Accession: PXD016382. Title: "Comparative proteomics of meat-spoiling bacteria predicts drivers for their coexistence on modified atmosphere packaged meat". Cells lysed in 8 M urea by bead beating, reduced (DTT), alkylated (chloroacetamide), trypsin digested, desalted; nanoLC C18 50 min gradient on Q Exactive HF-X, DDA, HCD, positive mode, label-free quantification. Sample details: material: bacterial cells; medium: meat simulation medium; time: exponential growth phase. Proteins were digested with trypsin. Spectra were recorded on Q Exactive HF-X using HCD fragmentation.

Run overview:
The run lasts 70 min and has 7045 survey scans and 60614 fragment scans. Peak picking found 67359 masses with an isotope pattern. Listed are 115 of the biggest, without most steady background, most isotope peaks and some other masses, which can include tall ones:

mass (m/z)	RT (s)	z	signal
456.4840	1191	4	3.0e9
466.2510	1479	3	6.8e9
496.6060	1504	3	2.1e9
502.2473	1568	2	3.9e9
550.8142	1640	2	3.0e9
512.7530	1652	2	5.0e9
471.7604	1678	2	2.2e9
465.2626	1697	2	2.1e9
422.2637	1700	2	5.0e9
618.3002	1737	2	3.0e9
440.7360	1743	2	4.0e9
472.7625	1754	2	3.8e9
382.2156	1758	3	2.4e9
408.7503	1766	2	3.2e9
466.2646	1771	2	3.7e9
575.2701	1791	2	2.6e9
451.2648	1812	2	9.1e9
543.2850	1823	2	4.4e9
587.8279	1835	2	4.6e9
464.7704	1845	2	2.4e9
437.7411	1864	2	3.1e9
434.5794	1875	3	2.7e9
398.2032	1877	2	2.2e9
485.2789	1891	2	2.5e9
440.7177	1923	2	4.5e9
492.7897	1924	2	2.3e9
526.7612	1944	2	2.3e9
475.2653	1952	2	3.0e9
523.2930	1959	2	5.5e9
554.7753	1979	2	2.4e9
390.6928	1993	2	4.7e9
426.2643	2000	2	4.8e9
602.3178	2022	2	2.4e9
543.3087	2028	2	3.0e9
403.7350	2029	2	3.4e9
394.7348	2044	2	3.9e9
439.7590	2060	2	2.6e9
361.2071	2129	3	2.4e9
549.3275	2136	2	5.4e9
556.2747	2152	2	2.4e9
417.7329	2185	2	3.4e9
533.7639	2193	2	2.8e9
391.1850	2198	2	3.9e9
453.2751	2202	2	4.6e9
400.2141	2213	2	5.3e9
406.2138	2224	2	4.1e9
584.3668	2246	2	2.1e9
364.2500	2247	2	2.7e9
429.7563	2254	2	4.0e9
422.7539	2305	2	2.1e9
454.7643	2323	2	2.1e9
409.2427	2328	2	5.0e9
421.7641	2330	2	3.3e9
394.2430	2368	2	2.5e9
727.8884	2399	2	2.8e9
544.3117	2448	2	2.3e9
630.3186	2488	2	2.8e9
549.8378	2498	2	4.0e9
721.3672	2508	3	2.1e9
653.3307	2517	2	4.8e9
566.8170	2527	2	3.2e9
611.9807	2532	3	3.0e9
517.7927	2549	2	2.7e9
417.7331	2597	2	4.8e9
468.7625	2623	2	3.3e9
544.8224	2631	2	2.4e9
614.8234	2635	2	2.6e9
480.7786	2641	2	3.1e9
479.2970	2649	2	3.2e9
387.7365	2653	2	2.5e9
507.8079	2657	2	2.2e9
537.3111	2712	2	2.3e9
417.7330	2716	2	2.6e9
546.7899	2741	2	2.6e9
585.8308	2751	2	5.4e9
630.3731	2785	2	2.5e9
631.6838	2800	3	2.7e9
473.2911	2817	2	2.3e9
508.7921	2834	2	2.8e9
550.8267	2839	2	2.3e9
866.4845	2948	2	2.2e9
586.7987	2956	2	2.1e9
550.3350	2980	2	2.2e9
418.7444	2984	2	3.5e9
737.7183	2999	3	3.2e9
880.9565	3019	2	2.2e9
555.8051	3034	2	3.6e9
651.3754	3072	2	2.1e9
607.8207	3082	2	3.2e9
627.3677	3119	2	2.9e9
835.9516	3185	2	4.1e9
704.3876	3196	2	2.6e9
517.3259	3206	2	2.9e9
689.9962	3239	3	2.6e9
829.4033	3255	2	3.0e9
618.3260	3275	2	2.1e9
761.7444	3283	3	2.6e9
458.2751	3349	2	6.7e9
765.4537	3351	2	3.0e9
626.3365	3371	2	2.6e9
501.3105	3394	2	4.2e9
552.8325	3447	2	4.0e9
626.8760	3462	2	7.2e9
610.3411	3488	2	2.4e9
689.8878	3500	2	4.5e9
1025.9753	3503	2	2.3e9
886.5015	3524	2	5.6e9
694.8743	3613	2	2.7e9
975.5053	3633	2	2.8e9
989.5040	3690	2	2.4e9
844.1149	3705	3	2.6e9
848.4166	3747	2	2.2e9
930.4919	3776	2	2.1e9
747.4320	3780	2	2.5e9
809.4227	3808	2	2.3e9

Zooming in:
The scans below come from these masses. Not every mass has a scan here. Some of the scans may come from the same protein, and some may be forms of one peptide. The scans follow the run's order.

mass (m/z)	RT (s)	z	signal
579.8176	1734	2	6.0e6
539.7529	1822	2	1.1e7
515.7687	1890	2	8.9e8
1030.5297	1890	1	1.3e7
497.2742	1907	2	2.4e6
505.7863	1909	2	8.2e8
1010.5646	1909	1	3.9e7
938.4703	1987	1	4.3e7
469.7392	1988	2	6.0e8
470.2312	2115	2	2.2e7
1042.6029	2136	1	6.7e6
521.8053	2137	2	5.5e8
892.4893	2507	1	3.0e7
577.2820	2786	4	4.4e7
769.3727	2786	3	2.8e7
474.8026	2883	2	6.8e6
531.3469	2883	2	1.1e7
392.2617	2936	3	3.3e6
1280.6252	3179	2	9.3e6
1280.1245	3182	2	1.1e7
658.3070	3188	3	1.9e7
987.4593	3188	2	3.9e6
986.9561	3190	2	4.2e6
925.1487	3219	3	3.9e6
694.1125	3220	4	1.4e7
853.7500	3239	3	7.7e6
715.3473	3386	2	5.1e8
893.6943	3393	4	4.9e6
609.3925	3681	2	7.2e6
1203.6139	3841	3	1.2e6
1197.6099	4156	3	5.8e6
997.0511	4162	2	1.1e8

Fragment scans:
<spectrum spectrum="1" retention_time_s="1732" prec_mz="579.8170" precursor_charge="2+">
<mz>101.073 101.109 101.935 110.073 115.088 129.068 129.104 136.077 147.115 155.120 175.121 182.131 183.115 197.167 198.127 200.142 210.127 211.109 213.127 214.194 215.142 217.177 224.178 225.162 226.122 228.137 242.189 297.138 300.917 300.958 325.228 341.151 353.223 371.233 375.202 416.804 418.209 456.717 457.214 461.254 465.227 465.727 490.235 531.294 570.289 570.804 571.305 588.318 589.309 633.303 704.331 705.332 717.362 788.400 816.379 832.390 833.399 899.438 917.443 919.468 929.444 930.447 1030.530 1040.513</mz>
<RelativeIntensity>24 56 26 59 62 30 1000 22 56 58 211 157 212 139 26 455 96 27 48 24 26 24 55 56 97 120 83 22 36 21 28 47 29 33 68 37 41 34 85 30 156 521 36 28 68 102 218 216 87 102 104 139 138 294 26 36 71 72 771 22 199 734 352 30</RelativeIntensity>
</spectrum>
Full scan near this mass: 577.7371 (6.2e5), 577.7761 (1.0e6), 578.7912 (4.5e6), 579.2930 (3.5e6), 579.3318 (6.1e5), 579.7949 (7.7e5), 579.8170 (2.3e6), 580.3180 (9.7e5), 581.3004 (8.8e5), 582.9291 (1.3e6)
Ions assigned:
y1 +R: 175.121
y3 +QD: 418.209
y4 +L: 531.294
y5 +G: 588.318
y6 +E: 717.362
y7 +A: 788.400
y8 +E: 917.443
y9 +I: 1030.530
b2 +KI: 242.189
b3 +E: 371.233
y8-H2O: 899.438
b2-H2O: 224.178
b2-NH3: 225.162
b3-H2O: 353.223
a1: 101.109
a2: 214.194
Imm-Q: 101.073
Proposed peptide: KIEAEGLQDR
Match confidence: very strong, 99%

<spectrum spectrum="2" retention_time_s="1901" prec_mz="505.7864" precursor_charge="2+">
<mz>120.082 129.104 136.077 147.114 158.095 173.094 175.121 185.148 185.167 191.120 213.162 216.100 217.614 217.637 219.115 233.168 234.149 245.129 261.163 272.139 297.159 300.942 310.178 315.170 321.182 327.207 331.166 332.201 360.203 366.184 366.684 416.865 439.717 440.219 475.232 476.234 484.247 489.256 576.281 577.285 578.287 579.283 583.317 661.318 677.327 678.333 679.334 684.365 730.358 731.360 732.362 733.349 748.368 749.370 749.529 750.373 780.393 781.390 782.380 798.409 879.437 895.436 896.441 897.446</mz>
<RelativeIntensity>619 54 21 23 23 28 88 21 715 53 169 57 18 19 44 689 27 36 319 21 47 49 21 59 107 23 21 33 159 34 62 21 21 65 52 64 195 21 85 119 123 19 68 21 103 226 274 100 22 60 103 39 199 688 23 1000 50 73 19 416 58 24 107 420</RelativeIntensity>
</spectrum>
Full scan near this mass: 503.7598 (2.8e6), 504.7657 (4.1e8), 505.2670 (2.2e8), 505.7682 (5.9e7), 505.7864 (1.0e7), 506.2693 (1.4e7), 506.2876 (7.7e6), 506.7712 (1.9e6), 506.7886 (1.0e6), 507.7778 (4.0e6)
Ions assigned:
y1 +K: 147.114
y2 +S: 234.149
y3 +S: 321.182
y4 +Y: 484.247
y5 +V: 583.317
y6 +T: 684.365
y7 +N: 798.409
b2 +LV: 213.162
b3 +N: 327.207
y1-H2O: 129.104
y7-H2O: 780.393
y7-NH3: 781.390
b3-NH3: 310.178
a2: 185.167
internal VNT-H2O: 297.159
internal VNT: 315.170
Imm-Y: 136.077
Proposed peptide: LVNTVYSSK
Match confidence: very strong, 99%
Likely also present: IFATTDANR, charge 2, m/z 504.77; its peaks: y1 175.121, b2 261.163, b3 332.201, y3 360.203, y4 475.232, y5 576.281, y6 677.327, y7 748.368, y8 895.436

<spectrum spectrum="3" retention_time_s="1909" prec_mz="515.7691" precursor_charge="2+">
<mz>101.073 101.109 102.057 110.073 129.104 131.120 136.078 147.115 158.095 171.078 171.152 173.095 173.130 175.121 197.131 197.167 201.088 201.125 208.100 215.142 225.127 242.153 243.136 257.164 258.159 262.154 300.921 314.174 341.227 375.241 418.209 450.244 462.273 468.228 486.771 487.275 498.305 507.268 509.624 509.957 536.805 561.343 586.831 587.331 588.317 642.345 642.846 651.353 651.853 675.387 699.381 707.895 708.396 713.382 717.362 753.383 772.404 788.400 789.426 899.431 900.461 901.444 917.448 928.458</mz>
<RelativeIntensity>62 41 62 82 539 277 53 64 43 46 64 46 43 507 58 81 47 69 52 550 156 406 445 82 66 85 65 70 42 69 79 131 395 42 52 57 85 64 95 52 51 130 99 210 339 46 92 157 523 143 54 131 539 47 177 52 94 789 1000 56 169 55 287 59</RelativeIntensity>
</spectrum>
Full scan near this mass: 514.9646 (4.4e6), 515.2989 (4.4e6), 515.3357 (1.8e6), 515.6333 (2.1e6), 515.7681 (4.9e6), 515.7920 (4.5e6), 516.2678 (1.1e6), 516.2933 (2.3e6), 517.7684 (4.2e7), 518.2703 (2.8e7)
Relative to scan 1, the neutral mass is about 128.10 Da lighter. Shared peaks include that scan's y1, y3, y5, y6, y7 and y8. Shifted by that mass: that scan's b3 to 243.136 (b2 here).
Ions assigned:
y1 +R: 175.121
y3 +QD: 418.209
y5 +GL: 588.317
y6 +E: 717.362
y7 +A: 788.400
y8 +E: 917.448
b2 +IE: 243.136
b3 +A: 314.174
y1-NH3: 158.095
y8-H2O: 899.431
b2-H2O: 225.127
a2: 215.142
Imm-Q: 101.073
Imm-E: 102.057
Proposed peptide: IEAEGLQDR
Match confidence: very strong, 99%
Likely also present: LQNNVSLSR, charge 2, m/z 515.79; its peaks: b2 242.153, y2 262.154, y3 375.241, y4 462.273, y5 561.343, y6 675.387, y7 789.426

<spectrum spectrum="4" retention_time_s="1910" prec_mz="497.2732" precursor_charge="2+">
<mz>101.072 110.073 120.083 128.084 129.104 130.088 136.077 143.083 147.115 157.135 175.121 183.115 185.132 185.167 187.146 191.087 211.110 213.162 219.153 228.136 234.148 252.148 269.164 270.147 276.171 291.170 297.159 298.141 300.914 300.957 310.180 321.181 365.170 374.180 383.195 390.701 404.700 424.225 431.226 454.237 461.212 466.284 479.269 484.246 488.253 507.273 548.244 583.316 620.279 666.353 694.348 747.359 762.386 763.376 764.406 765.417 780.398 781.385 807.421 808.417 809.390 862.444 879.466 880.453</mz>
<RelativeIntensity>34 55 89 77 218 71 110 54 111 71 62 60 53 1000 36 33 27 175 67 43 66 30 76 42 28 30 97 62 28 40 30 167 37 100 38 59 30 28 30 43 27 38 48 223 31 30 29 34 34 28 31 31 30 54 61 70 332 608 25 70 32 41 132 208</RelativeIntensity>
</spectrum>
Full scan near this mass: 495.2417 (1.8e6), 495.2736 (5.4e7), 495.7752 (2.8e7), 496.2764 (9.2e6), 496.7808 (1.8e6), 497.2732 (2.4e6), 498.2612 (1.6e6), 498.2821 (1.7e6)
Compared with scan 2, this peptide measures about 17.03 Da lighter. Recurring here: scan 2's b2, y1, y2, y3, y4 and y5. Moved by the same mass: scan 2's b3 to 310.180, y7 to 781.385.
Ions assigned:
y1 +K: 147.115
y2 +S: 234.148
y3 +S: 321.181
y4 +Y: 484.246
y5 +V: 583.316
y7 +N(-nh3)T: 781.385
y8 +V: 880.453
b2 +LV: 213.162
b3 +N(-nh3): 310.180
y1-H2O: 129.104
y1-NH3: 130.088
y6-H2O: 666.353
y7-H2O: 763.376
y8-H2O: 862.444
a2: 185.167
internal VN(-nh3)T: 298.141
internal N(-nh3)TVY: 461.212
Imm-Y: 136.077
Proposed peptide: LVN(-nh3)TVYSSK
Match confidence: moderate, 75%

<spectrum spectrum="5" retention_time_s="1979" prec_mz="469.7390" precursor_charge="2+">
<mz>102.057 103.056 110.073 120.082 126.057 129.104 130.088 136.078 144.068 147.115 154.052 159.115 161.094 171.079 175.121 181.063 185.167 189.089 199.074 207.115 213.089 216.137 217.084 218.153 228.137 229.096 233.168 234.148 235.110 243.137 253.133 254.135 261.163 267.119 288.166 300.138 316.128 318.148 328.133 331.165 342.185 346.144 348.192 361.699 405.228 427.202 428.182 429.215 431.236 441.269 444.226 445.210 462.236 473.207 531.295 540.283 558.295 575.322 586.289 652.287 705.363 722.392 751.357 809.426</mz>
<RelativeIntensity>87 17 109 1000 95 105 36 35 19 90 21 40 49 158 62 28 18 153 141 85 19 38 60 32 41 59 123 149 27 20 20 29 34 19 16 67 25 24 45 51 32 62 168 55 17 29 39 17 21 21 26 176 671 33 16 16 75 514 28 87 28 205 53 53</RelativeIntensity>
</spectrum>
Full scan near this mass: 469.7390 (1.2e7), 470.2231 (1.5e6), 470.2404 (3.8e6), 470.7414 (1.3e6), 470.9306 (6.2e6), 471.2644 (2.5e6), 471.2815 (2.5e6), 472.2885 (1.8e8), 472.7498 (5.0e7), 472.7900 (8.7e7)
Ions assigned:
y1 +K: 147.115
y2 +S: 234.148
y3 +N: 348.192
y4 +N: 462.236
y5 +L: 575.322
y5^2: 288.166
y6 +F: 722.392
y6^2: 361.699
y7 +S: 809.426
b2 +ES: 217.084
y1-H2O: 129.104
y1-NH3: 130.088
y2-H2O: 216.137
y3-NH3: 331.165
y4-H2O: 444.226
y4-NH3: 445.210
y5-NH3: 558.295
y6-NH3: 705.363
b2-H2O: 199.074
b3-H2O: 346.144
a1: 102.057
a2: 189.089
internal SF-CO: 207.115
internal LN: 228.137
internal NN: 229.096
internal FL-CO: 233.168
internal SF: 235.110
internal FL: 261.163
internal NNS: 316.128
internal LNNS: 429.215
Imm-F: 120.082
Proposed peptide: ESFLNNSK
Match confidence: very strong, 99%

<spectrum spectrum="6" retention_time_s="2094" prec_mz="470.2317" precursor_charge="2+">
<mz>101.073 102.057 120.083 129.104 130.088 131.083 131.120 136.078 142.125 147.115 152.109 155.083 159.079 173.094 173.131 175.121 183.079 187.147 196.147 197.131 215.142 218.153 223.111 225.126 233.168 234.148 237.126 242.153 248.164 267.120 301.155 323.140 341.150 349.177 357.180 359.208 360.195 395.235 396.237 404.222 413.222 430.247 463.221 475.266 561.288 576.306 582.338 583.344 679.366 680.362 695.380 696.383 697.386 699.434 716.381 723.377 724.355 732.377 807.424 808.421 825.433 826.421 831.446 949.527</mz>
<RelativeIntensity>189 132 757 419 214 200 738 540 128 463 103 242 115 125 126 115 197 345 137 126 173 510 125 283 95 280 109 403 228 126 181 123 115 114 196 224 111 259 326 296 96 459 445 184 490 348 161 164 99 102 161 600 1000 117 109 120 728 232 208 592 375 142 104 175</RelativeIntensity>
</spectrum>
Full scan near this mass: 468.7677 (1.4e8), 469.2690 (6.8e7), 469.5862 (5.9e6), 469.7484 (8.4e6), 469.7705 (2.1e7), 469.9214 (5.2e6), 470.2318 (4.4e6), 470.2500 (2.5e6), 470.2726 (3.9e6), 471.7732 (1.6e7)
Relative to scan 5, the neutral mass is about 0.99 Da heavier. The peaks in common include that scan's y1 and y2. Shifted by that mass: that scan's y3 to 349.177, y4 to 463.221, y5 to 576.306, y6 to 723.377.
Ions assigned:
y1 +K: 147.115
y2 +S: 234.148
y3 +N(deam): 349.177
y4 +N: 463.221
y5 +L: 576.306
y6 +F: 723.377
y1-H2O: 129.104
y1-NH3: 130.088
y4-H2O^2: 223.111
a1: 102.057
Imm-F: 120.083
Proposed peptide: ESFLNN(deam)SK
Match confidence: strong, 90%
Close rivals: ESFLN(deam)NSK - very weak, 5%
Same sequence; the site is what is uncertain.

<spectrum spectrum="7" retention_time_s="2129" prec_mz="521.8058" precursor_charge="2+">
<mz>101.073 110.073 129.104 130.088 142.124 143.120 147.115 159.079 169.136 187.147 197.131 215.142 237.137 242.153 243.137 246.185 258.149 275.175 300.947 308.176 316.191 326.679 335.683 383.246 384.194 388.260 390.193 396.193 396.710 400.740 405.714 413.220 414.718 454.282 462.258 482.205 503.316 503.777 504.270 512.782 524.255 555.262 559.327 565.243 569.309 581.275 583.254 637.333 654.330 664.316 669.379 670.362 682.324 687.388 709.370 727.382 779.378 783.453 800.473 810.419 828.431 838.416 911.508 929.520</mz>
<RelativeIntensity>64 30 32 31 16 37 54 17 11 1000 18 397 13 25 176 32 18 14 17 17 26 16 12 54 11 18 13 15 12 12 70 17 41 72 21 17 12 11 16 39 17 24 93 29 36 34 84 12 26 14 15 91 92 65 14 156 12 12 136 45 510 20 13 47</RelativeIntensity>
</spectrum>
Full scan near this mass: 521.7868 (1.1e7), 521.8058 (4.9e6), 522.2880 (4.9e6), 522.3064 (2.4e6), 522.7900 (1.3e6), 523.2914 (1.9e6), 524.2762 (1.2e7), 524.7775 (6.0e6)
Ions assigned:
y1 +K: 147.115
y2 +Q: 275.175
y3 +L: 388.260
y5 +GN: 559.327
y6 +Q: 687.388
y7 +I: 800.473
y7^2: 400.740
y8 +E: 929.520
b2 +IE: 243.137
y1-H2O: 129.104
y1-NH3: 130.088
y2-NH3: 258.149
y6-NH3: 670.362
y6-NH3^2: 335.683
y7-NH3: 783.453
y8-H2O: 911.508
b6-H2O: 637.333
a2: 215.142
internal IQGN: 413.220
Imm-Q: 101.073
Proposed peptide: IEIQGNLQK
Match confidence: very strong, 99%

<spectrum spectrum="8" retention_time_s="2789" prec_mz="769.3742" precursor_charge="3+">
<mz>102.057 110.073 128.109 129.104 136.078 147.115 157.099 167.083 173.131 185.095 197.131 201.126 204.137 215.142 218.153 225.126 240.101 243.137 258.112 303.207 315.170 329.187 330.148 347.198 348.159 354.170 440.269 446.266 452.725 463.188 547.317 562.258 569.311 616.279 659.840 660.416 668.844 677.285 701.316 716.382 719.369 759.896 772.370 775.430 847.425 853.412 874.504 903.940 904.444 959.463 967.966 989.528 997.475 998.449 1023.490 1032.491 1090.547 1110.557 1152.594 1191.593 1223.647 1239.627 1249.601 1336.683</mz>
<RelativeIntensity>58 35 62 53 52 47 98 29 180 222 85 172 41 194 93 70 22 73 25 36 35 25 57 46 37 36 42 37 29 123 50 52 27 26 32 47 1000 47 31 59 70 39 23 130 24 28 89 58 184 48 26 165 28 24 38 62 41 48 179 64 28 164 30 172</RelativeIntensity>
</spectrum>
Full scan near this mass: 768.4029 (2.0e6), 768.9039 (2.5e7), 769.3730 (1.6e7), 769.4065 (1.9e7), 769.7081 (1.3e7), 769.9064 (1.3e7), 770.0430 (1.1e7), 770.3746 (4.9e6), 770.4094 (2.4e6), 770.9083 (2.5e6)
Ions assigned:
y1 +K: 147.115
y2 +G: 204.137
y3 +V: 303.207
y4 +H: 440.269
y5 +E: 569.311
y6 +F: 716.382
y7 +M: 847.425
y8 +G: 904.444
y8^2: 452.725
y10 +SV: 1090.547
y11 +T: 1191.593
y15^2: 853.412
y16^2 +T: 903.940
y17^2 +Q: 967.966
y18^2 +E: 1032.491
b2 +EL: 243.137
y1-H2O: 129.104
y17-NH3^2: 959.463
y18-H2O^2: 1023.490
b2-H2O: 225.126
b3-H2O: 354.170
a1: 102.057
a2: 215.142
Imm-H: 110.073
Imm-Y: 136.078
Proposed peptide: ELEQTYDHVTSVGMFEHVGK
Match confidence: very strong, 99%
Likely also present: NTVIIATSNAGFSDK, charge 2, m/z 769.41; its peaks: b3 315.170, y10 997.475, y11 1110.557, y12 1223.647

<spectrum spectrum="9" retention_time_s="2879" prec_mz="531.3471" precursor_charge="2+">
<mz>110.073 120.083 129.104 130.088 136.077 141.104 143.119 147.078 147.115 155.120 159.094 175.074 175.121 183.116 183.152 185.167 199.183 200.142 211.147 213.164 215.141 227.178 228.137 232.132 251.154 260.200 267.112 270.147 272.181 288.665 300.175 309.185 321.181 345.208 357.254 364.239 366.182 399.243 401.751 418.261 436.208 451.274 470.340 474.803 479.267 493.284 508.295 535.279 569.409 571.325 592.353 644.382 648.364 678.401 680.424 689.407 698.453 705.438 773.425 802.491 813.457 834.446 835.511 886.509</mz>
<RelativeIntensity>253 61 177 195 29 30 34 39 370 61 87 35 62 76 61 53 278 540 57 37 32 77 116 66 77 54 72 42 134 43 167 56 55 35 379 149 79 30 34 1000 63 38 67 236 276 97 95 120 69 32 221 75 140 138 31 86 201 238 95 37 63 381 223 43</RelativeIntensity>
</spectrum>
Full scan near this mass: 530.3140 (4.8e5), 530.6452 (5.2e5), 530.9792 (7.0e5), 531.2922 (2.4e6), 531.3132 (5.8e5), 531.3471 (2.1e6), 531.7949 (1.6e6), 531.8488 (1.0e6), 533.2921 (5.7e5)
Ions assigned:
y1 +K: 147.115
y2 +I: 260.200
y3 +P: 357.254
y4 +I: 470.340
y5 +V: 569.409
y6 +E: 698.453
y7 +H: 835.511
y7^2: 418.261
y8^2 +L: 474.803
b2 +IL: 227.178
b3 +H: 364.239
b4 +E: 493.284
b5 +V: 592.353
b6 +I: 705.438
b7 +P: 802.491
b7^2: 401.751
y1-H2O: 129.104
y1-NH3: 130.088
a2: 199.183
internal IP-CO: 183.152
internal VI-CO: 185.167
internal IP: 211.147
internal VI: 213.164
internal LH: 251.154
internal HE: 267.112
internal HEV: 366.182
internal LHEV: 479.267
Imm-H: 110.073
Proposed peptide: ILHEVIPIK
Match confidence: very strong, 99%

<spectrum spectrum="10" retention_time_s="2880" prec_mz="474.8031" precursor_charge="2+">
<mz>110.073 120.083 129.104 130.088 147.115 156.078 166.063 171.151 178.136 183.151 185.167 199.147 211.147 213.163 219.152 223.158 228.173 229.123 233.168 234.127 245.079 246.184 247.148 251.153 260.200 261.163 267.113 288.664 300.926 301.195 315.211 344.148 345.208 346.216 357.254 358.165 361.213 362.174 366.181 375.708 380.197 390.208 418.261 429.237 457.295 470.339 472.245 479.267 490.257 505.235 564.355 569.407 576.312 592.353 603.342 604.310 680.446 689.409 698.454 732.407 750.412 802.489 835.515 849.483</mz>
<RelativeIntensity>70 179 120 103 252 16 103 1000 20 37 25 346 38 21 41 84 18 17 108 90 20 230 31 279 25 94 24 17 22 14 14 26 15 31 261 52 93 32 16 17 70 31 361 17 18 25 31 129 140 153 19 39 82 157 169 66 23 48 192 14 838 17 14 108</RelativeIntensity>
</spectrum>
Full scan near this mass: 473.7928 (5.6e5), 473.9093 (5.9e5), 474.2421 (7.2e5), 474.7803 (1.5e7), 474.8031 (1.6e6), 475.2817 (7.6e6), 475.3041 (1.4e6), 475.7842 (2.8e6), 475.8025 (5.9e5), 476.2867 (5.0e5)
Compared with scan 9, the neutral mass is about 113.09 Da lighter. The two peak together, so the shorter may have broken off the longer in the ion source. Recurring here: scan 9's y1, y2, y3, y4, y5, y6, y7 and y7^2. Shifted by that mass: scan 9's b3 to 251.153 (b2 here), b4 to 380.197 (b3 here), b5 to 479.267 (b4 here), b6 to 592.353 (b5 here), b7 to 689.409 (b6 here).
Ions assigned:
y1 +K: 147.115
y2 +I: 260.200
y3 +P: 357.254
y4 +I: 470.339
y5 +V: 569.407
y6 +E: 698.454
y7 +H: 835.515
y7^2: 418.261
b2 +LH: 251.153
b3 +E: 380.197
b4 +V: 479.267
b5 +I: 592.353
b6 +P: 689.409
b6^2: 345.208
b7 +I: 802.489
y1-H2O: 129.104
y1-NH3: 130.088
y6-H2O: 680.446
a2: 223.158
a5: 564.355
internal HEV: 366.181
Imm-H: 110.073
Proposed peptide: LHEVIPIK
Match confidence: very strong, 99%

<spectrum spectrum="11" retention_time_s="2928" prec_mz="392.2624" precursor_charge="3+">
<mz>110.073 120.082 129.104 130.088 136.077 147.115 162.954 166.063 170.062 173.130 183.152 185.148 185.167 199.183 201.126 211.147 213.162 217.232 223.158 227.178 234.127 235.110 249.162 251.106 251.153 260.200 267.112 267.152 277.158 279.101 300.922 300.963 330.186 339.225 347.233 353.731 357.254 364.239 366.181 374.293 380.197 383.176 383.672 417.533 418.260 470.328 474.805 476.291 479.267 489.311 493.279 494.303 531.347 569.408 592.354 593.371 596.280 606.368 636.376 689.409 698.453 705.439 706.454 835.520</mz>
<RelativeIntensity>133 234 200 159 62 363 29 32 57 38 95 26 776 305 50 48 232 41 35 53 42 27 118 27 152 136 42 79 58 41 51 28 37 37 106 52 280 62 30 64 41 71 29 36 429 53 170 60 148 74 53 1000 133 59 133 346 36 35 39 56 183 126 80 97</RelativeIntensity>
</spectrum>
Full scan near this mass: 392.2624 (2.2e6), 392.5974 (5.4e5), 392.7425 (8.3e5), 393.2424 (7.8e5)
Against scan 9, this peptide measures about 113.09 Da heavier. The peaks in common include that scan's y1, y2, y3, y5, y6, y7, y7^2 and y8^2. Shifted by that mass: scan 9's b4 to 606.368 (b5 here), b5 to 705.439 (b6 here).
Ions assigned:
y1 +K: 147.115
y2 +I: 260.200
y3 +P: 357.254
y5 +VI: 569.408
y6 +E: 698.453
y7 +H: 835.520
y7^2: 418.260
y8^2 +L: 474.805
y9^2 +I: 531.347
b2 +II: 227.178
b5 +LHE: 606.368
b6 +V: 705.439
y1-H2O: 129.104
y1-NH3: 130.088
a2: 199.183
internal ILH: 364.239
internal HEV: 366.181
internal LHE: 380.197
internal LHEV: 479.267
internal ILHE: 493.279
Imm-H: 110.073
Proposed peptide: IILHEVIPIK
Match confidence: very strong, 99%

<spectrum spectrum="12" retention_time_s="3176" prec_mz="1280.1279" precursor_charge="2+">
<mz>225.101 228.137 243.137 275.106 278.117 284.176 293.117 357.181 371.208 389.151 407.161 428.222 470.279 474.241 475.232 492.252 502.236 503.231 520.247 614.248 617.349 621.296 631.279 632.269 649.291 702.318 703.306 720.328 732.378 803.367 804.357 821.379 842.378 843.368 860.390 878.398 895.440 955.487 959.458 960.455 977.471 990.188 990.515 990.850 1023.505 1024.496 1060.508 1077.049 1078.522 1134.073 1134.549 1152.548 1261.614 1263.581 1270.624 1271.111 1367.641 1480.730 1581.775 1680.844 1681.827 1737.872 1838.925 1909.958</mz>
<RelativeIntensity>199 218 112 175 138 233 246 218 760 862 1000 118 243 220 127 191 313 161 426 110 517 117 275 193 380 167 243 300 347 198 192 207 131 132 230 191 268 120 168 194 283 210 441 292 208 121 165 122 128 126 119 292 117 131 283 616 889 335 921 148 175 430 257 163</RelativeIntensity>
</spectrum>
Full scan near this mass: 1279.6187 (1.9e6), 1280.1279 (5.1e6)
Ions assigned:
y2 +HK: 284.176
y3 +S: 371.208
y4 +V: 470.279
y5 +F: 617.349
y6 +D: 732.378
y7 +Y: 895.440
y8 +Q: 1023.505
y9 +E: 1152.548
y11 +SQ: 1367.641
y12 +L: 1480.730
y13 +T: 1581.775
y14 +V: 1680.844
y15 +G: 1737.872
y16 +T: 1838.925
y17 +A: 1909.958
y17^2: 955.487
b2 +EY: 293.117
b3 +N: 407.161
b4 +L: 520.247
b5 +E: 649.291
b6 +A: 720.328
b7 +T: 821.379
b8 +G: 878.398
b9 +V: 977.471
b10 +T: 1078.522
y10-NH3: 1263.581
b2-H2O: 275.106
b3-H2O: 389.151
b4-H2O: 502.236
b5-H2O: 631.279
b5-NH3: 632.269
b6-H2O: 702.318
b6-NH3: 703.306
b7-H2O: 803.367
b7-NH3: 804.357
b8-H2O: 860.390
b9-H2O: 959.458
b10-H2O: 1060.508
b12-NH3: 1261.614
a4: 492.252
a5: 621.296
parent-H2O^2: 1270.624
parent-NH3^2: 1271.111
internal SH: 225.101
internal NL: 228.137
internal LE: 243.137
internal YN: 278.117
internal NLE: 357.181
internal NLEA: 428.222
b9-H2O M+1: 960.455
Proposed peptide: EYNLEATGVTLSQEQYDFVSHK isolated at M+1
Match confidence: very strong, 99%

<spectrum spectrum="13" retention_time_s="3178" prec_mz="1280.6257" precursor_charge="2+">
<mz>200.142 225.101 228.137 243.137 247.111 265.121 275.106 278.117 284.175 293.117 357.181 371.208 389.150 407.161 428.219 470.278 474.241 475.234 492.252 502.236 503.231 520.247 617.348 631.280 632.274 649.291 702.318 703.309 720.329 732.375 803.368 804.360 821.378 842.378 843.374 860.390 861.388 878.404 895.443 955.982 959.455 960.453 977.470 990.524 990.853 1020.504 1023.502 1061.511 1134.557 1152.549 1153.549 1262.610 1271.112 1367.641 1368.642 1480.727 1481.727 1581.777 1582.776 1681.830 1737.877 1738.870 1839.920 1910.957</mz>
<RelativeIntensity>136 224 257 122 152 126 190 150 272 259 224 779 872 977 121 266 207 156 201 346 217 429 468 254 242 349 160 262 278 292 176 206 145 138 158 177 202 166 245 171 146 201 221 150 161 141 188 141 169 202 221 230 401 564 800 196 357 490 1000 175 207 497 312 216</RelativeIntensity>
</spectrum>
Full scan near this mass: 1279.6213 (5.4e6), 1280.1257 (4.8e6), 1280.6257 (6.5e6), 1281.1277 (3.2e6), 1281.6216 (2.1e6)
Ions assigned:
y2 +HK: 284.175
y3 +S: 371.208
y4 +V: 470.278
y5 +F: 617.348
y6 +D: 732.375
y7 +Y: 895.443
y8 +Q: 1023.502
y9 +E: 1152.549
y11 +SQ: 1367.641
y12 +L: 1480.727
y13 +T: 1581.777
y15 +GV: 1737.877
b2 +EY: 293.117
b3 +N: 407.161
b4 +L: 520.247
b5 +E: 649.291
b6 +A: 720.329
b7 +T: 821.378
b8 +G: 878.404
b9 +V: 977.470
b2-H2O: 275.106
b3-H2O: 389.150
b4-H2O: 502.236
b5-H2O: 631.280
b6-H2O: 702.318
b6-NH3: 703.309
b7-H2O: 803.368
b8-H2O: 860.390
b9-H2O: 959.455
a2: 265.121
a4: 492.252
parent-NH3^2: 1271.112
internal NL-CO: 200.142
internal SH: 225.101
internal NL: 228.137
internal LE: 243.137
internal YN: 278.117
internal NLE: 357.181
internal NLEA: 428.219
b8-H2O M+1: 861.388
b9-H2O M+1: 960.453
y9 M+1: 1153.549
y11 M+1: 1368.642
y12 M+1: 1481.727
y13 M+1: 1582.776
y15 M+1: 1738.870
Proposed peptide: EYNLEATGVTLSQEQYDFVSHK isolated at M+2
Match confidence: moderate, 75%
Close rivals: EYNLEATGVTLSQ(deam)EQYDFVSHK isolated at M+1 - very weak, 20%
The 1 Da shift has two readings: isotope or deamidation.

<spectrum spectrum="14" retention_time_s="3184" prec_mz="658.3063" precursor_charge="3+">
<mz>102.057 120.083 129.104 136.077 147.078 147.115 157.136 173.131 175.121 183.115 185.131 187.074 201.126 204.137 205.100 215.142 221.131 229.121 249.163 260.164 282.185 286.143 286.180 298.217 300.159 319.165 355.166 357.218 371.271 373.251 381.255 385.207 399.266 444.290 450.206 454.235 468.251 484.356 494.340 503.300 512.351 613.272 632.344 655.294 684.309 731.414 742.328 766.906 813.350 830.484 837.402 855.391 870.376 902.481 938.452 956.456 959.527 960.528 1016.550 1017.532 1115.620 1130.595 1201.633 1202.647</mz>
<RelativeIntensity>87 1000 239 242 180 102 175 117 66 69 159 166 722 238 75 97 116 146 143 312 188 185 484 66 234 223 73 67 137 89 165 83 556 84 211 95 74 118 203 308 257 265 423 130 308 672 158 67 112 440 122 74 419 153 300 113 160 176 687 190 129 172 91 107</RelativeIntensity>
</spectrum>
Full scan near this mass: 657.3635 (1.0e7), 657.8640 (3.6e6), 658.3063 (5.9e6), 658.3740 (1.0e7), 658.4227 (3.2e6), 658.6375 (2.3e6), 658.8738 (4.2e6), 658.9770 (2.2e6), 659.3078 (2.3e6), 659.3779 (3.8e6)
Ions assigned:
y1 +K: 147.115
y2 +G: 204.137
y3 +D: 319.165
y4 +M: 450.206
y5 +Y: 613.272
y6 +A: 684.309
y7 +E: 813.350
y8 +G: 870.376
b2 +DI: 229.121
b6: 655.294
b7 +S: 742.328
b9 +LT: 956.456
y1-H2O: 129.104
b8-H2O: 837.402
b9-H2O: 938.452
a2: 201.126
Imm-E: 102.057
Imm-F: 120.083
Imm-Y: 136.077
Proposed peptide: DIMSHASLTFGEAYMDGK
Match confidence: very strong, 99%
Likely also present: LSVGEVVEGTVAR, charge 2, m/z 658.37; its peaks: y1 175.121, b4 357.218, y5 503.300, y6 632.344, y7 731.414, y8 830.484, y9 959.527, y10 1016.550, y11 1115.620, y12 1202.647

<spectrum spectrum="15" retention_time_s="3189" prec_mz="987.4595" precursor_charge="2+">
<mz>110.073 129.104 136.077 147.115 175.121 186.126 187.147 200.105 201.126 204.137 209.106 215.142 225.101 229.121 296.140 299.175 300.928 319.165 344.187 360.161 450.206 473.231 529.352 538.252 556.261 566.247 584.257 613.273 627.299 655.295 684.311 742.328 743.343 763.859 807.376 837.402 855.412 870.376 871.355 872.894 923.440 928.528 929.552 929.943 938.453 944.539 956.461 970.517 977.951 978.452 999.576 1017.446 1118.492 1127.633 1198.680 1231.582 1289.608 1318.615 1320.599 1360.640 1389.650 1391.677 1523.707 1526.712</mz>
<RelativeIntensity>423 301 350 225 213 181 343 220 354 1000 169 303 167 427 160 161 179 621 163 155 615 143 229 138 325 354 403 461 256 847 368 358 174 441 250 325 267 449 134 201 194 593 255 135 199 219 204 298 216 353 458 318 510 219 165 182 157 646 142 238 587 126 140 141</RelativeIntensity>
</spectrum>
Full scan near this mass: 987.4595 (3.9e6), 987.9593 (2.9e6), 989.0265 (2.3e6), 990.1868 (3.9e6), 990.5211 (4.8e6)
Ions assigned:
y1 +K: 147.115
y2 +G: 204.137
y3 +D: 319.165
y4 +M: 450.206
y5 +Y: 613.273
y6 +A: 684.311
y8 +GE: 870.376
y9 +F: 1017.446
y10 +T: 1118.492
y11 +L: 1231.582
y12 +S: 1318.615
y13 +A: 1389.650
y14 +H: 1526.712
y14^2: 763.859
y15^2 +S: 807.376
y16^2 +M: 872.894
b2 +DI: 229.121
b3 +M: 360.161
b5 +SH: 584.257
b6 +A: 655.295
b7 +S: 742.328
b8 +L: 855.412
b9 +T: 956.461
b12 +FGE: 1289.608
b13 +A: 1360.640
b14 +Y: 1523.707
y1-H2O: 129.104
y2-H2O: 186.126
b5-H2O: 566.247
b8-H2O: 837.402
b9-H2O: 938.453
a2: 201.126
a5: 556.261
a6: 627.299
parent-H2O^2: 977.951
internal LT-CO: 187.147
internal HA: 209.106
internal LT: 215.142
internal SH: 225.101
internal SHA: 296.140
Imm-H: 110.073
Imm-Y: 136.077
parent-H2O^2 M+1: 978.452
Proposed peptide: DIMSHASLTFGEAYMDGK isolated at M+1
Match confidence: very strong, 99%

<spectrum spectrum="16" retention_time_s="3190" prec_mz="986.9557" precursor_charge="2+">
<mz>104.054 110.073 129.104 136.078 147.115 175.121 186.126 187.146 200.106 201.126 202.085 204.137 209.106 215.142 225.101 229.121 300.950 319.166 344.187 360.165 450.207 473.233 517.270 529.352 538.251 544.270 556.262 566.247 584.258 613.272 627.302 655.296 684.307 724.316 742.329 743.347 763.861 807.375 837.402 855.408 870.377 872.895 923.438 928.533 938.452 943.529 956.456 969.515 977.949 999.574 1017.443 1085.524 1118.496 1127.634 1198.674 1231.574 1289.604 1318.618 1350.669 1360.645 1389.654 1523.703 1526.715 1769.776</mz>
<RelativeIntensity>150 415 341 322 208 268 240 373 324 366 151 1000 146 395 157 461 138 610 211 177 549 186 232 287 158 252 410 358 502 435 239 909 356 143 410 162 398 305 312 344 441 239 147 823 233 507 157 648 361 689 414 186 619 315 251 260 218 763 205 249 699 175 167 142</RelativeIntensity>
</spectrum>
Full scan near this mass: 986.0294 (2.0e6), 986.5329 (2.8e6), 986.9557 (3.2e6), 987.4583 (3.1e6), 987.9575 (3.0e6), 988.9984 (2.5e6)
The same neutral mass as scan 14, in a different charge state and at about the same time. The peaks in common include that scan's b9, y1, y2, y3, y4, y5, y6 and y8.
Ions assigned:
y1 +K: 147.115
y2 +G: 204.137
y3 +D: 319.166
y4 +M: 450.207
y5 +Y: 613.272
y6 +A: 684.307
y8 +GE: 870.377
y9 +F: 1017.443
y10 +T: 1118.496
y11 +L: 1231.574
y12 +S: 1318.618
y13 +A: 1389.654
y14 +H: 1526.715
y14^2: 763.861
y15^2 +S: 807.375
y16^2 +M: 872.895
b2 +DI: 229.121
b3 +M: 360.165
b5 +SH: 584.258
b6 +A: 655.296
b7 +S: 742.329
b8 +L: 855.408
b9 +T: 956.456
b12 +FGE: 1289.604
b13 +A: 1360.645
b14 +Y: 1523.703
b16 +MD: 1769.776
y1-H2O: 129.104
y2-H2O: 186.126
b5-H2O: 566.247
b7-H2O: 724.316
b8-H2O: 837.402
b9-H2O: 938.452
b10-H2O: 1085.524
a2: 201.126
a5: 556.262
a6: 627.302
parent-H2O^2: 977.949
internal LT-CO: 187.146
internal HA: 209.106
internal LT: 215.142
internal SH: 225.101
Imm-M: 104.054
Imm-H: 110.073
Imm-Y: 136.078
Proposed peptide: DIMSHASLTFGEAYMDGK
Match confidence: very strong, 99%

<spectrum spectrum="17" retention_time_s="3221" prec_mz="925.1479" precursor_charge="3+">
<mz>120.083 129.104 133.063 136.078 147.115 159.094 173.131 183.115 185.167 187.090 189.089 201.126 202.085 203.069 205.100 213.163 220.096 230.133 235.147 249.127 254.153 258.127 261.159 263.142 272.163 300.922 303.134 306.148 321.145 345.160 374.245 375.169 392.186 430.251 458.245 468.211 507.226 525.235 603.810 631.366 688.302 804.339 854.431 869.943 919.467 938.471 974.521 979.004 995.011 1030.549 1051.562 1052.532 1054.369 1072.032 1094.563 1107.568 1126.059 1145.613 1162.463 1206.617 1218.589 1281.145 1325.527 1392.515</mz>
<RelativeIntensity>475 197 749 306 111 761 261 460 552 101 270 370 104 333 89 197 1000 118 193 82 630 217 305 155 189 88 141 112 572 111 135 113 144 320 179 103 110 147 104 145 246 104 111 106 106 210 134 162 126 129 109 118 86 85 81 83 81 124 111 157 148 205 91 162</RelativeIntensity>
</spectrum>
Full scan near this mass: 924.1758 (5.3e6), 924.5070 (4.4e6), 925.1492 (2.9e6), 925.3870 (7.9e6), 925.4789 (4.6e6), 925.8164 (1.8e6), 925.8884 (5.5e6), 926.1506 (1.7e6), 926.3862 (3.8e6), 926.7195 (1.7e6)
Ions assigned:
y1 +K: 147.115
y2 +N: 261.159
y3 +I: 374.245
y5 +AW: 631.366
y10: 1030.549
y17^2: 869.943
y18^2 +H: 938.471
y19^2 +I: 995.011
y20^2 +L: 1051.562
y25^2: 1281.145
y25^3: 854.431
b2 +LV: 213.163
b22^2: 1072.032
b23^2 +A: 1107.568
y1-H2O: 129.104
a2: 185.167
parent-NH3^3: 919.467
internal GIT-H2O: 254.153
internal GIT: 272.163
Imm-W: 159.094
Proposed peptide: LVDN(deam)GTALIHGITGQHDGAGVDAWINK
Match confidence: strong, 85%

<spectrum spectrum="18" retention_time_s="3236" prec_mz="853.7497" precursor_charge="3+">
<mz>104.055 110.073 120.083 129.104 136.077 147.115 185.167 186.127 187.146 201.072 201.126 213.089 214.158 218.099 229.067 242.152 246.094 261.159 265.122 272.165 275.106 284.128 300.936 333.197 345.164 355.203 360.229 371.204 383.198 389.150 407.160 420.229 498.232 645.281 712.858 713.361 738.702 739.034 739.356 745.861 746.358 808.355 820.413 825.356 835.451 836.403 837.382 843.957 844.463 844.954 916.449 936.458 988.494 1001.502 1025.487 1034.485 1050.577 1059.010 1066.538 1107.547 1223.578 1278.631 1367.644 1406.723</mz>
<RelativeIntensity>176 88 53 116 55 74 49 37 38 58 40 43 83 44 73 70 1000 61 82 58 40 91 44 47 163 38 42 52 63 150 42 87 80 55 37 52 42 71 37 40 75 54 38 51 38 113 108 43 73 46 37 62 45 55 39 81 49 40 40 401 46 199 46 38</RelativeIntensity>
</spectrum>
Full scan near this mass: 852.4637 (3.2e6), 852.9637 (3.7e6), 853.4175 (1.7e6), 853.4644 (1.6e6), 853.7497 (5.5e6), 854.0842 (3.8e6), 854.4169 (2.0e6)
Ions assigned:
y1 +K: 147.115
y3 +SH: 371.204
y11: 1367.644
b3 +EYN: 407.160
b12: 1278.631
y1-H2O: 129.104
b2-H2O: 275.106
b3-H2O: 389.150
a2: 265.122
Imm-H: 110.073
Imm-F: 120.083
Imm-Y: 136.077
Proposed peptide: EYNLEATGVTLSQEQYDFVSHK isolated at M+1
Match confidence: weak, 55%

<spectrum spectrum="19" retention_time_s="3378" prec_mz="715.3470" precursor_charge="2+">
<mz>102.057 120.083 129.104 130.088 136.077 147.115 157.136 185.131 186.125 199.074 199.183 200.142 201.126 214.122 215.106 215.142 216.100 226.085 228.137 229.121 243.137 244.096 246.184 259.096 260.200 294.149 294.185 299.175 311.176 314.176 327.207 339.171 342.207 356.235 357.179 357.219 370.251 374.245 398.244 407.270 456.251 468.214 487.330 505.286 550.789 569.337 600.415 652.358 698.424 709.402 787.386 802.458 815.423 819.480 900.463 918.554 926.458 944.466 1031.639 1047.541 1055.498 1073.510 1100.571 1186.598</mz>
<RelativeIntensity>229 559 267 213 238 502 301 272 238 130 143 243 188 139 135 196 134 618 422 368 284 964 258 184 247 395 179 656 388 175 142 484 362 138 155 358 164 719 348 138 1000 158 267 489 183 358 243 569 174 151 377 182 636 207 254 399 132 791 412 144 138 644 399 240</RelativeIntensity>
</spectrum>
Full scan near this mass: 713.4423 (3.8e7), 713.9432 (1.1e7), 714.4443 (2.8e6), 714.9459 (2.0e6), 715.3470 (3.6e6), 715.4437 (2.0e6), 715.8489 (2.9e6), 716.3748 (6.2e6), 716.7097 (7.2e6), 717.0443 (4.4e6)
Ions assigned:
y1 +K: 147.115
y2 +V: 246.184
y3 +Q: 374.245
y4 +M: 505.286
y5 +F: 652.358
y6 +Y: 815.423
y7 +E: 944.466
y8 +E: 1073.510
y9 +L: 1186.598
b2 +EN: 244.096
b3 +L: 357.179
y1-H2O: 129.104
y1-NH3: 130.088
y3-H2O: 356.235
y3-NH3: 357.219
y7-H2O: 926.458
y8-H2O: 1055.498
b2-H2O: 226.085
b3-H2O: 339.171
b4-H2O: 468.214
a1: 102.057
a2: 216.100
internal NL-CO: 200.142
internal LE-CO: 215.142
internal NL: 228.137
internal LE: 243.137
internal EE: 259.096
Imm-F: 120.083
Imm-Y: 136.077
Proposed peptide: ENLEEYFMQVK
Match confidence: very strong, 99%

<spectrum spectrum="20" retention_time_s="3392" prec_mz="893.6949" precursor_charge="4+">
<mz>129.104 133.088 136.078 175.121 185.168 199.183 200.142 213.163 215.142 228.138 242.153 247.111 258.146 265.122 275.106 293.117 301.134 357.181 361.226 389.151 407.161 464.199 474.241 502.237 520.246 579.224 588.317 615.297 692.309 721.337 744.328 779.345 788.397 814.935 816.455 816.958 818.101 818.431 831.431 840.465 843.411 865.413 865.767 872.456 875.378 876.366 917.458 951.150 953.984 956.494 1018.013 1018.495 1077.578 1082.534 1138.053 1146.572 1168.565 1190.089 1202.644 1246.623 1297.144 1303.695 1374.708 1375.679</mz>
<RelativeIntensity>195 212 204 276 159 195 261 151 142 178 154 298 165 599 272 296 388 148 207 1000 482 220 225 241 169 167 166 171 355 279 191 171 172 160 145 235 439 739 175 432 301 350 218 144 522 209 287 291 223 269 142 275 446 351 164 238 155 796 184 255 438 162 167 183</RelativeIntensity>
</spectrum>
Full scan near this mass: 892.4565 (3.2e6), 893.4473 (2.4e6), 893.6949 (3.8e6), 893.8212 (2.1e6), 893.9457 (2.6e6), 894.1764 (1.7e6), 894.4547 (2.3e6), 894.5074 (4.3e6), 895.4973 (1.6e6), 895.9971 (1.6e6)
Ions assigned:
y1 +R: 175.121
y5: 588.317
y7 +AE: 788.397
y14^2: 814.935
y15^2 +D: 872.456
y16^2 +Y: 953.984
y17^2 +Q: 1018.013
y18^2 +E: 1082.534
y19^2 +Q: 1146.572
y20^2 +S: 1190.089
y21^2 +L: 1246.623
y22^2 +T: 1297.144
b2 +EY: 293.117
b3 +N: 407.161
b4 +L: 520.246
y19-NH3^2: 1138.053
b2-H2O: 275.106
b3-H2O: 389.151
b4-H2O: 502.237
a2: 265.122
internal NLE: 357.181
Imm-Y: 136.078
Proposed peptide: EYNLEATGVTLSQEQYDFVSHKIEAEGLQDR isolated at M+2
Match confidence: strong, 90%

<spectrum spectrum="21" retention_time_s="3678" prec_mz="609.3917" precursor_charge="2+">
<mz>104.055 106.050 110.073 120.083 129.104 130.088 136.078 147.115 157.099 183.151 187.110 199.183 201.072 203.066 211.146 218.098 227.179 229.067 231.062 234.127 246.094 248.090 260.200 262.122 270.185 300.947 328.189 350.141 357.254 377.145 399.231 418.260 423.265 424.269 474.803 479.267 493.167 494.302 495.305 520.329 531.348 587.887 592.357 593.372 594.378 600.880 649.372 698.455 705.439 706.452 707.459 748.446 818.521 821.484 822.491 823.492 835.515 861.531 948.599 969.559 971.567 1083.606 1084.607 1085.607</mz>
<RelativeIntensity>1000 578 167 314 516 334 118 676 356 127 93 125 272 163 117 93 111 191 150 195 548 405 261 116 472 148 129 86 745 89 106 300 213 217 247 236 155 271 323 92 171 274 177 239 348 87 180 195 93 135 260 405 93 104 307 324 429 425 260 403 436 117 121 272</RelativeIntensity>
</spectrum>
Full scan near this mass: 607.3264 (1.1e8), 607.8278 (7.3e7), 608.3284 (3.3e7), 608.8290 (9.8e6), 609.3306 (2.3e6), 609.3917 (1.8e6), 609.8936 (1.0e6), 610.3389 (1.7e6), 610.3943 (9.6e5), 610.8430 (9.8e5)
Compared with scan 11, the neutral mass is about 43.00 Da heavier. The peaks in common include that scan's y1, y2, y3, y6, y7, y7^2, y8^2 and y9^2. Shifted by that mass: that scan's b2 to 270.185, b5 to 649.372, b6 to 748.446.
Ions assigned:
y1 +K: 147.115
y2 +I: 260.200
y3 +P: 357.254
y6 +EVI: 698.455
y7 +H: 835.515
y7^2: 418.260
y8 +L: 948.599
y8^2: 474.803
y9^2 +I: 531.348
b1 +(carb)-I: 157.099
b2 +I: 270.185
b4 +LH: 520.329
b5 +E: 649.372
b6 +V: 748.446
b7 +I: 861.531
y1-NH3: 130.088
a1: 129.104
parent-NH3^2: 600.880
internal LHEV: 479.267
Imm-H: 110.073
Proposed peptide: (carb)-IILHEVIPIK
Match confidence: strong, 85%

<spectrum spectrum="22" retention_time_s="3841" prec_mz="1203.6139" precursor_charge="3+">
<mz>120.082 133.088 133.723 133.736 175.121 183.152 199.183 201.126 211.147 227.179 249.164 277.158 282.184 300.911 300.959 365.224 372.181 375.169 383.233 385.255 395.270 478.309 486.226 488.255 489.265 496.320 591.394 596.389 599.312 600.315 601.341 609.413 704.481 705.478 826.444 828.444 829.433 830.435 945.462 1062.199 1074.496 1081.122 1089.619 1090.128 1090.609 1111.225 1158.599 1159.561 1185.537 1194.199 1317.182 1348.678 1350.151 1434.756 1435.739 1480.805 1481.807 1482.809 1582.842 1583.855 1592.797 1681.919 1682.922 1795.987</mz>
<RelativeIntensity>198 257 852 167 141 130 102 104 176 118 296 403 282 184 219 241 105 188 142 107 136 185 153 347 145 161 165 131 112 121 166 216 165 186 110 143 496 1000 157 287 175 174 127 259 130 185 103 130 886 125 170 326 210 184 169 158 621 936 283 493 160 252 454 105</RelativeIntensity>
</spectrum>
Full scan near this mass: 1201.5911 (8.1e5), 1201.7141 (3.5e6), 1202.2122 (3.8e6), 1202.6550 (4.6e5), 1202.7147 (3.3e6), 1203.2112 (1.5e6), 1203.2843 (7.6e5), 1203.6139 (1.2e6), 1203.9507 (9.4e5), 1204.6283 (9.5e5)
Ions assigned: no assignments
Proposed peptide: unidentified

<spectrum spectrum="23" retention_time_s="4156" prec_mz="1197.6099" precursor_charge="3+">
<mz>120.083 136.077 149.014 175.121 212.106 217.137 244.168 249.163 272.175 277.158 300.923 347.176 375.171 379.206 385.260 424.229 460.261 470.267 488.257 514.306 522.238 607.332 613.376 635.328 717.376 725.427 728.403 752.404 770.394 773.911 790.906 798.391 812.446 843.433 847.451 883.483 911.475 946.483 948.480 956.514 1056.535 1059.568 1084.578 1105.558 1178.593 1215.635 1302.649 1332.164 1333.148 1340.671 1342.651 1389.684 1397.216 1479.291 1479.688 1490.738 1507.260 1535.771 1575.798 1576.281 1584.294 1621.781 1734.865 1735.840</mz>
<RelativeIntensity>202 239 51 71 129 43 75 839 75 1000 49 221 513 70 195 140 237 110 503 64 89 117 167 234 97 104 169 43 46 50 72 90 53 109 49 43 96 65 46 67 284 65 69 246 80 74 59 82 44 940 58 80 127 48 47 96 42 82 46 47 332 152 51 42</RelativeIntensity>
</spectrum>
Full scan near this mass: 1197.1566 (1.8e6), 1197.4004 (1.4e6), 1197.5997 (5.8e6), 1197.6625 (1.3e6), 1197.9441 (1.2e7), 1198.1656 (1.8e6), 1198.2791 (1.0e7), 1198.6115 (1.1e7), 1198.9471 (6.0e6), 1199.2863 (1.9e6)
Ions assigned:
y1 +R: 175.121
y3 +PL: 385.260
y4 +E: 514.306
y5 +V: 613.376
y6 +D: 728.403
y7 +D: 843.433
y8 +I: 956.514
y9 +Q: 1084.578
y11 +SM: 1302.649
y12 +S: 1389.684
y13 +T: 1490.738
y14 +M: 1621.781
y15 +I: 1734.865
y21^2: 1178.593
y24^2 +PNI: 1340.671
y25^2 +I: 1397.216
y27^2 +GY: 1507.260
y28^2 +G: 1535.771
y29^2 +P: 1584.294
y29^3: 1056.535
b2 +YI: 277.158
b3 +F: 424.229
b6 +PGG: 635.328
b7 +Y: 798.391
b8 +I: 911.475
y24-NH3^2: 1332.164
y29-NH3^2: 1575.798
b10-NH3: 1105.558
a2: 249.163
a6: 607.332
a7: 770.394
a8: 883.483
internal PN: 212.106
internal PGGY: 375.171
internal YIPN: 488.257
Imm-F: 120.083
Imm-Y: 136.077
Proposed peptide: YIFPGGYIPNIAENIGHIMTSSMQIDDVEPLR
Match confidence: very strong, 99%

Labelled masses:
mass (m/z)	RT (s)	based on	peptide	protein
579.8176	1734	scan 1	KIEAEGLQDR	Class I SAM-dependent methyltransferase (A0A9Q3XVE5)
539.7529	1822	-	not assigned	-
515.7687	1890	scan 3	IEAEGLQDR	Class I SAM-dependent methyltransferase (A0A9Q3XVE5)
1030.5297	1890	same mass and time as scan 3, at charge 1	IEAEGLQDR	Class I SAM-dependent methyltransferase (A0A9Q3XVE5)
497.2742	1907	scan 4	LVN(-nh3)TVYSSK (uncertain)	Class I SAM-dependent methyltransferase (A0A9Q3XVE5), if the peptide is right
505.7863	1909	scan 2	LVNTVYSSK	Class I SAM-dependent methyltransferase (A0A9Q3XVE5)
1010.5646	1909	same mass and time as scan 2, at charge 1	LVNTVYSSK	Class I SAM-dependent methyltransferase (A0A9Q3XVE5)
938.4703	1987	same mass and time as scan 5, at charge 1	ESFLNNSK	Class I SAM-dependent methyltransferase (A0A9Q3XVE5)
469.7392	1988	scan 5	ESFLNNSK	Class I SAM-dependent methyltransferase (A0A9Q3XVE5)
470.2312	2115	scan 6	ESFLNN(deam)SK (site uncertain)	Class I SAM-dependent methyltransferase (A0A9Q3XVE5)
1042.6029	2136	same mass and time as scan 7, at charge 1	IEIQGNLQK	Class I SAM-dependent methyltransferase (A0A9Q3XVE5)
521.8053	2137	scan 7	IEIQGNLQK	Class I SAM-dependent methyltransferase (A0A9Q3XVE5)
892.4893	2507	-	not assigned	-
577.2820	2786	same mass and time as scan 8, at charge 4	ELEQTYDHVTSVGMFEHVGK	Class I SAM-dependent methyltransferase (A0A9Q3XVE5)
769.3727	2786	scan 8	ELEQTYDHVTSVGMFEHVGK	Class I SAM-dependent methyltransferase (A0A9Q3XVE5)
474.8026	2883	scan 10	LHEVIPIK	Class I SAM-dependent methyltransferase (A0A9Q3XVE5)
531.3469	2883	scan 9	ILHEVIPIK	Class I SAM-dependent methyltransferase (A0A9Q3XVE5)
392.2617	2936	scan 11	IILHEVIPIK	Class I SAM-dependent methyltransferase (A0A9Q3XVE5)
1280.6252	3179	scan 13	EYNLEATGVTLSQEQYDFVSHK isolated at M+2 (uncertain)	Class I SAM-dependent methyltransferase (A0A9Q3XVE5)
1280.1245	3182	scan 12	EYNLEATGVTLSQEQYDFVSHK isolated at M+1	Class I SAM-dependent methyltransferase (A0A9Q3XVE5)
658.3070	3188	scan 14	DIMSHASLTFGEAYMDGK	Class I SAM-dependent methyltransferase (A0A9Q3XVE5)
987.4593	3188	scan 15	DIMSHASLTFGEAYMDGK isolated at M+1	Class I SAM-dependent methyltransferase (A0A9Q3XVE5)
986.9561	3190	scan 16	DIMSHASLTFGEAYMDGK	Class I SAM-dependent methyltransferase (A0A9Q3XVE5)
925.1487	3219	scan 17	LVDN(deam)GTALIHGITGQHDGAGVDAWINK	Class I SAM-dependent methyltransferase (A0A9Q3XVE5)
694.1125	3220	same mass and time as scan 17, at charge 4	LVDN(deam)GTALIHGITGQHDGAGVDAWINK	Class I SAM-dependent methyltransferase (A0A9Q3XVE5)
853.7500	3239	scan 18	EYNLEATGVTLSQEQYDFVSHK isolated at M+1 (uncertain)	Class I SAM-dependent methyltransferase (A0A9Q3XVE5), if the peptide is right
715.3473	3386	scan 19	ENLEEYFMQVK	Class I SAM-dependent methyltransferase (A0A9Q3XVE5)
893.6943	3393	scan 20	EYNLEATGVTLSQEQYDFVSHKIEAEGLQDR isolated at M+2	Class I SAM-dependent methyltransferase (A0A9Q3XVE5)
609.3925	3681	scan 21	(carb)-IILHEVIPIK	Class I SAM-dependent methyltransferase (A0A9Q3XVE5)
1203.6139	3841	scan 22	not assigned	-
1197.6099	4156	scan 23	YIFPGGYIPNIAENIGHIMTSSMQIDDVEPLR	Class I SAM-dependent methyltransferase (A0A9Q3XVE5)
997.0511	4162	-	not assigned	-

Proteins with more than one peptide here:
- Scans 1, 2, 3, 5, 6, 7, 8, 9, 10, 11, 12, 13, 14, 15, 16, 17, 19, 20, 21 and 23: 15 peptides of Class I SAM-dependent methyltransferase (C122C_1184, A0A9Q3XVE5). These scans cover residues 40-93, 185-215, 225-255 and 258-316 of its 398 residues. Scans 4 and 18 may belong here too.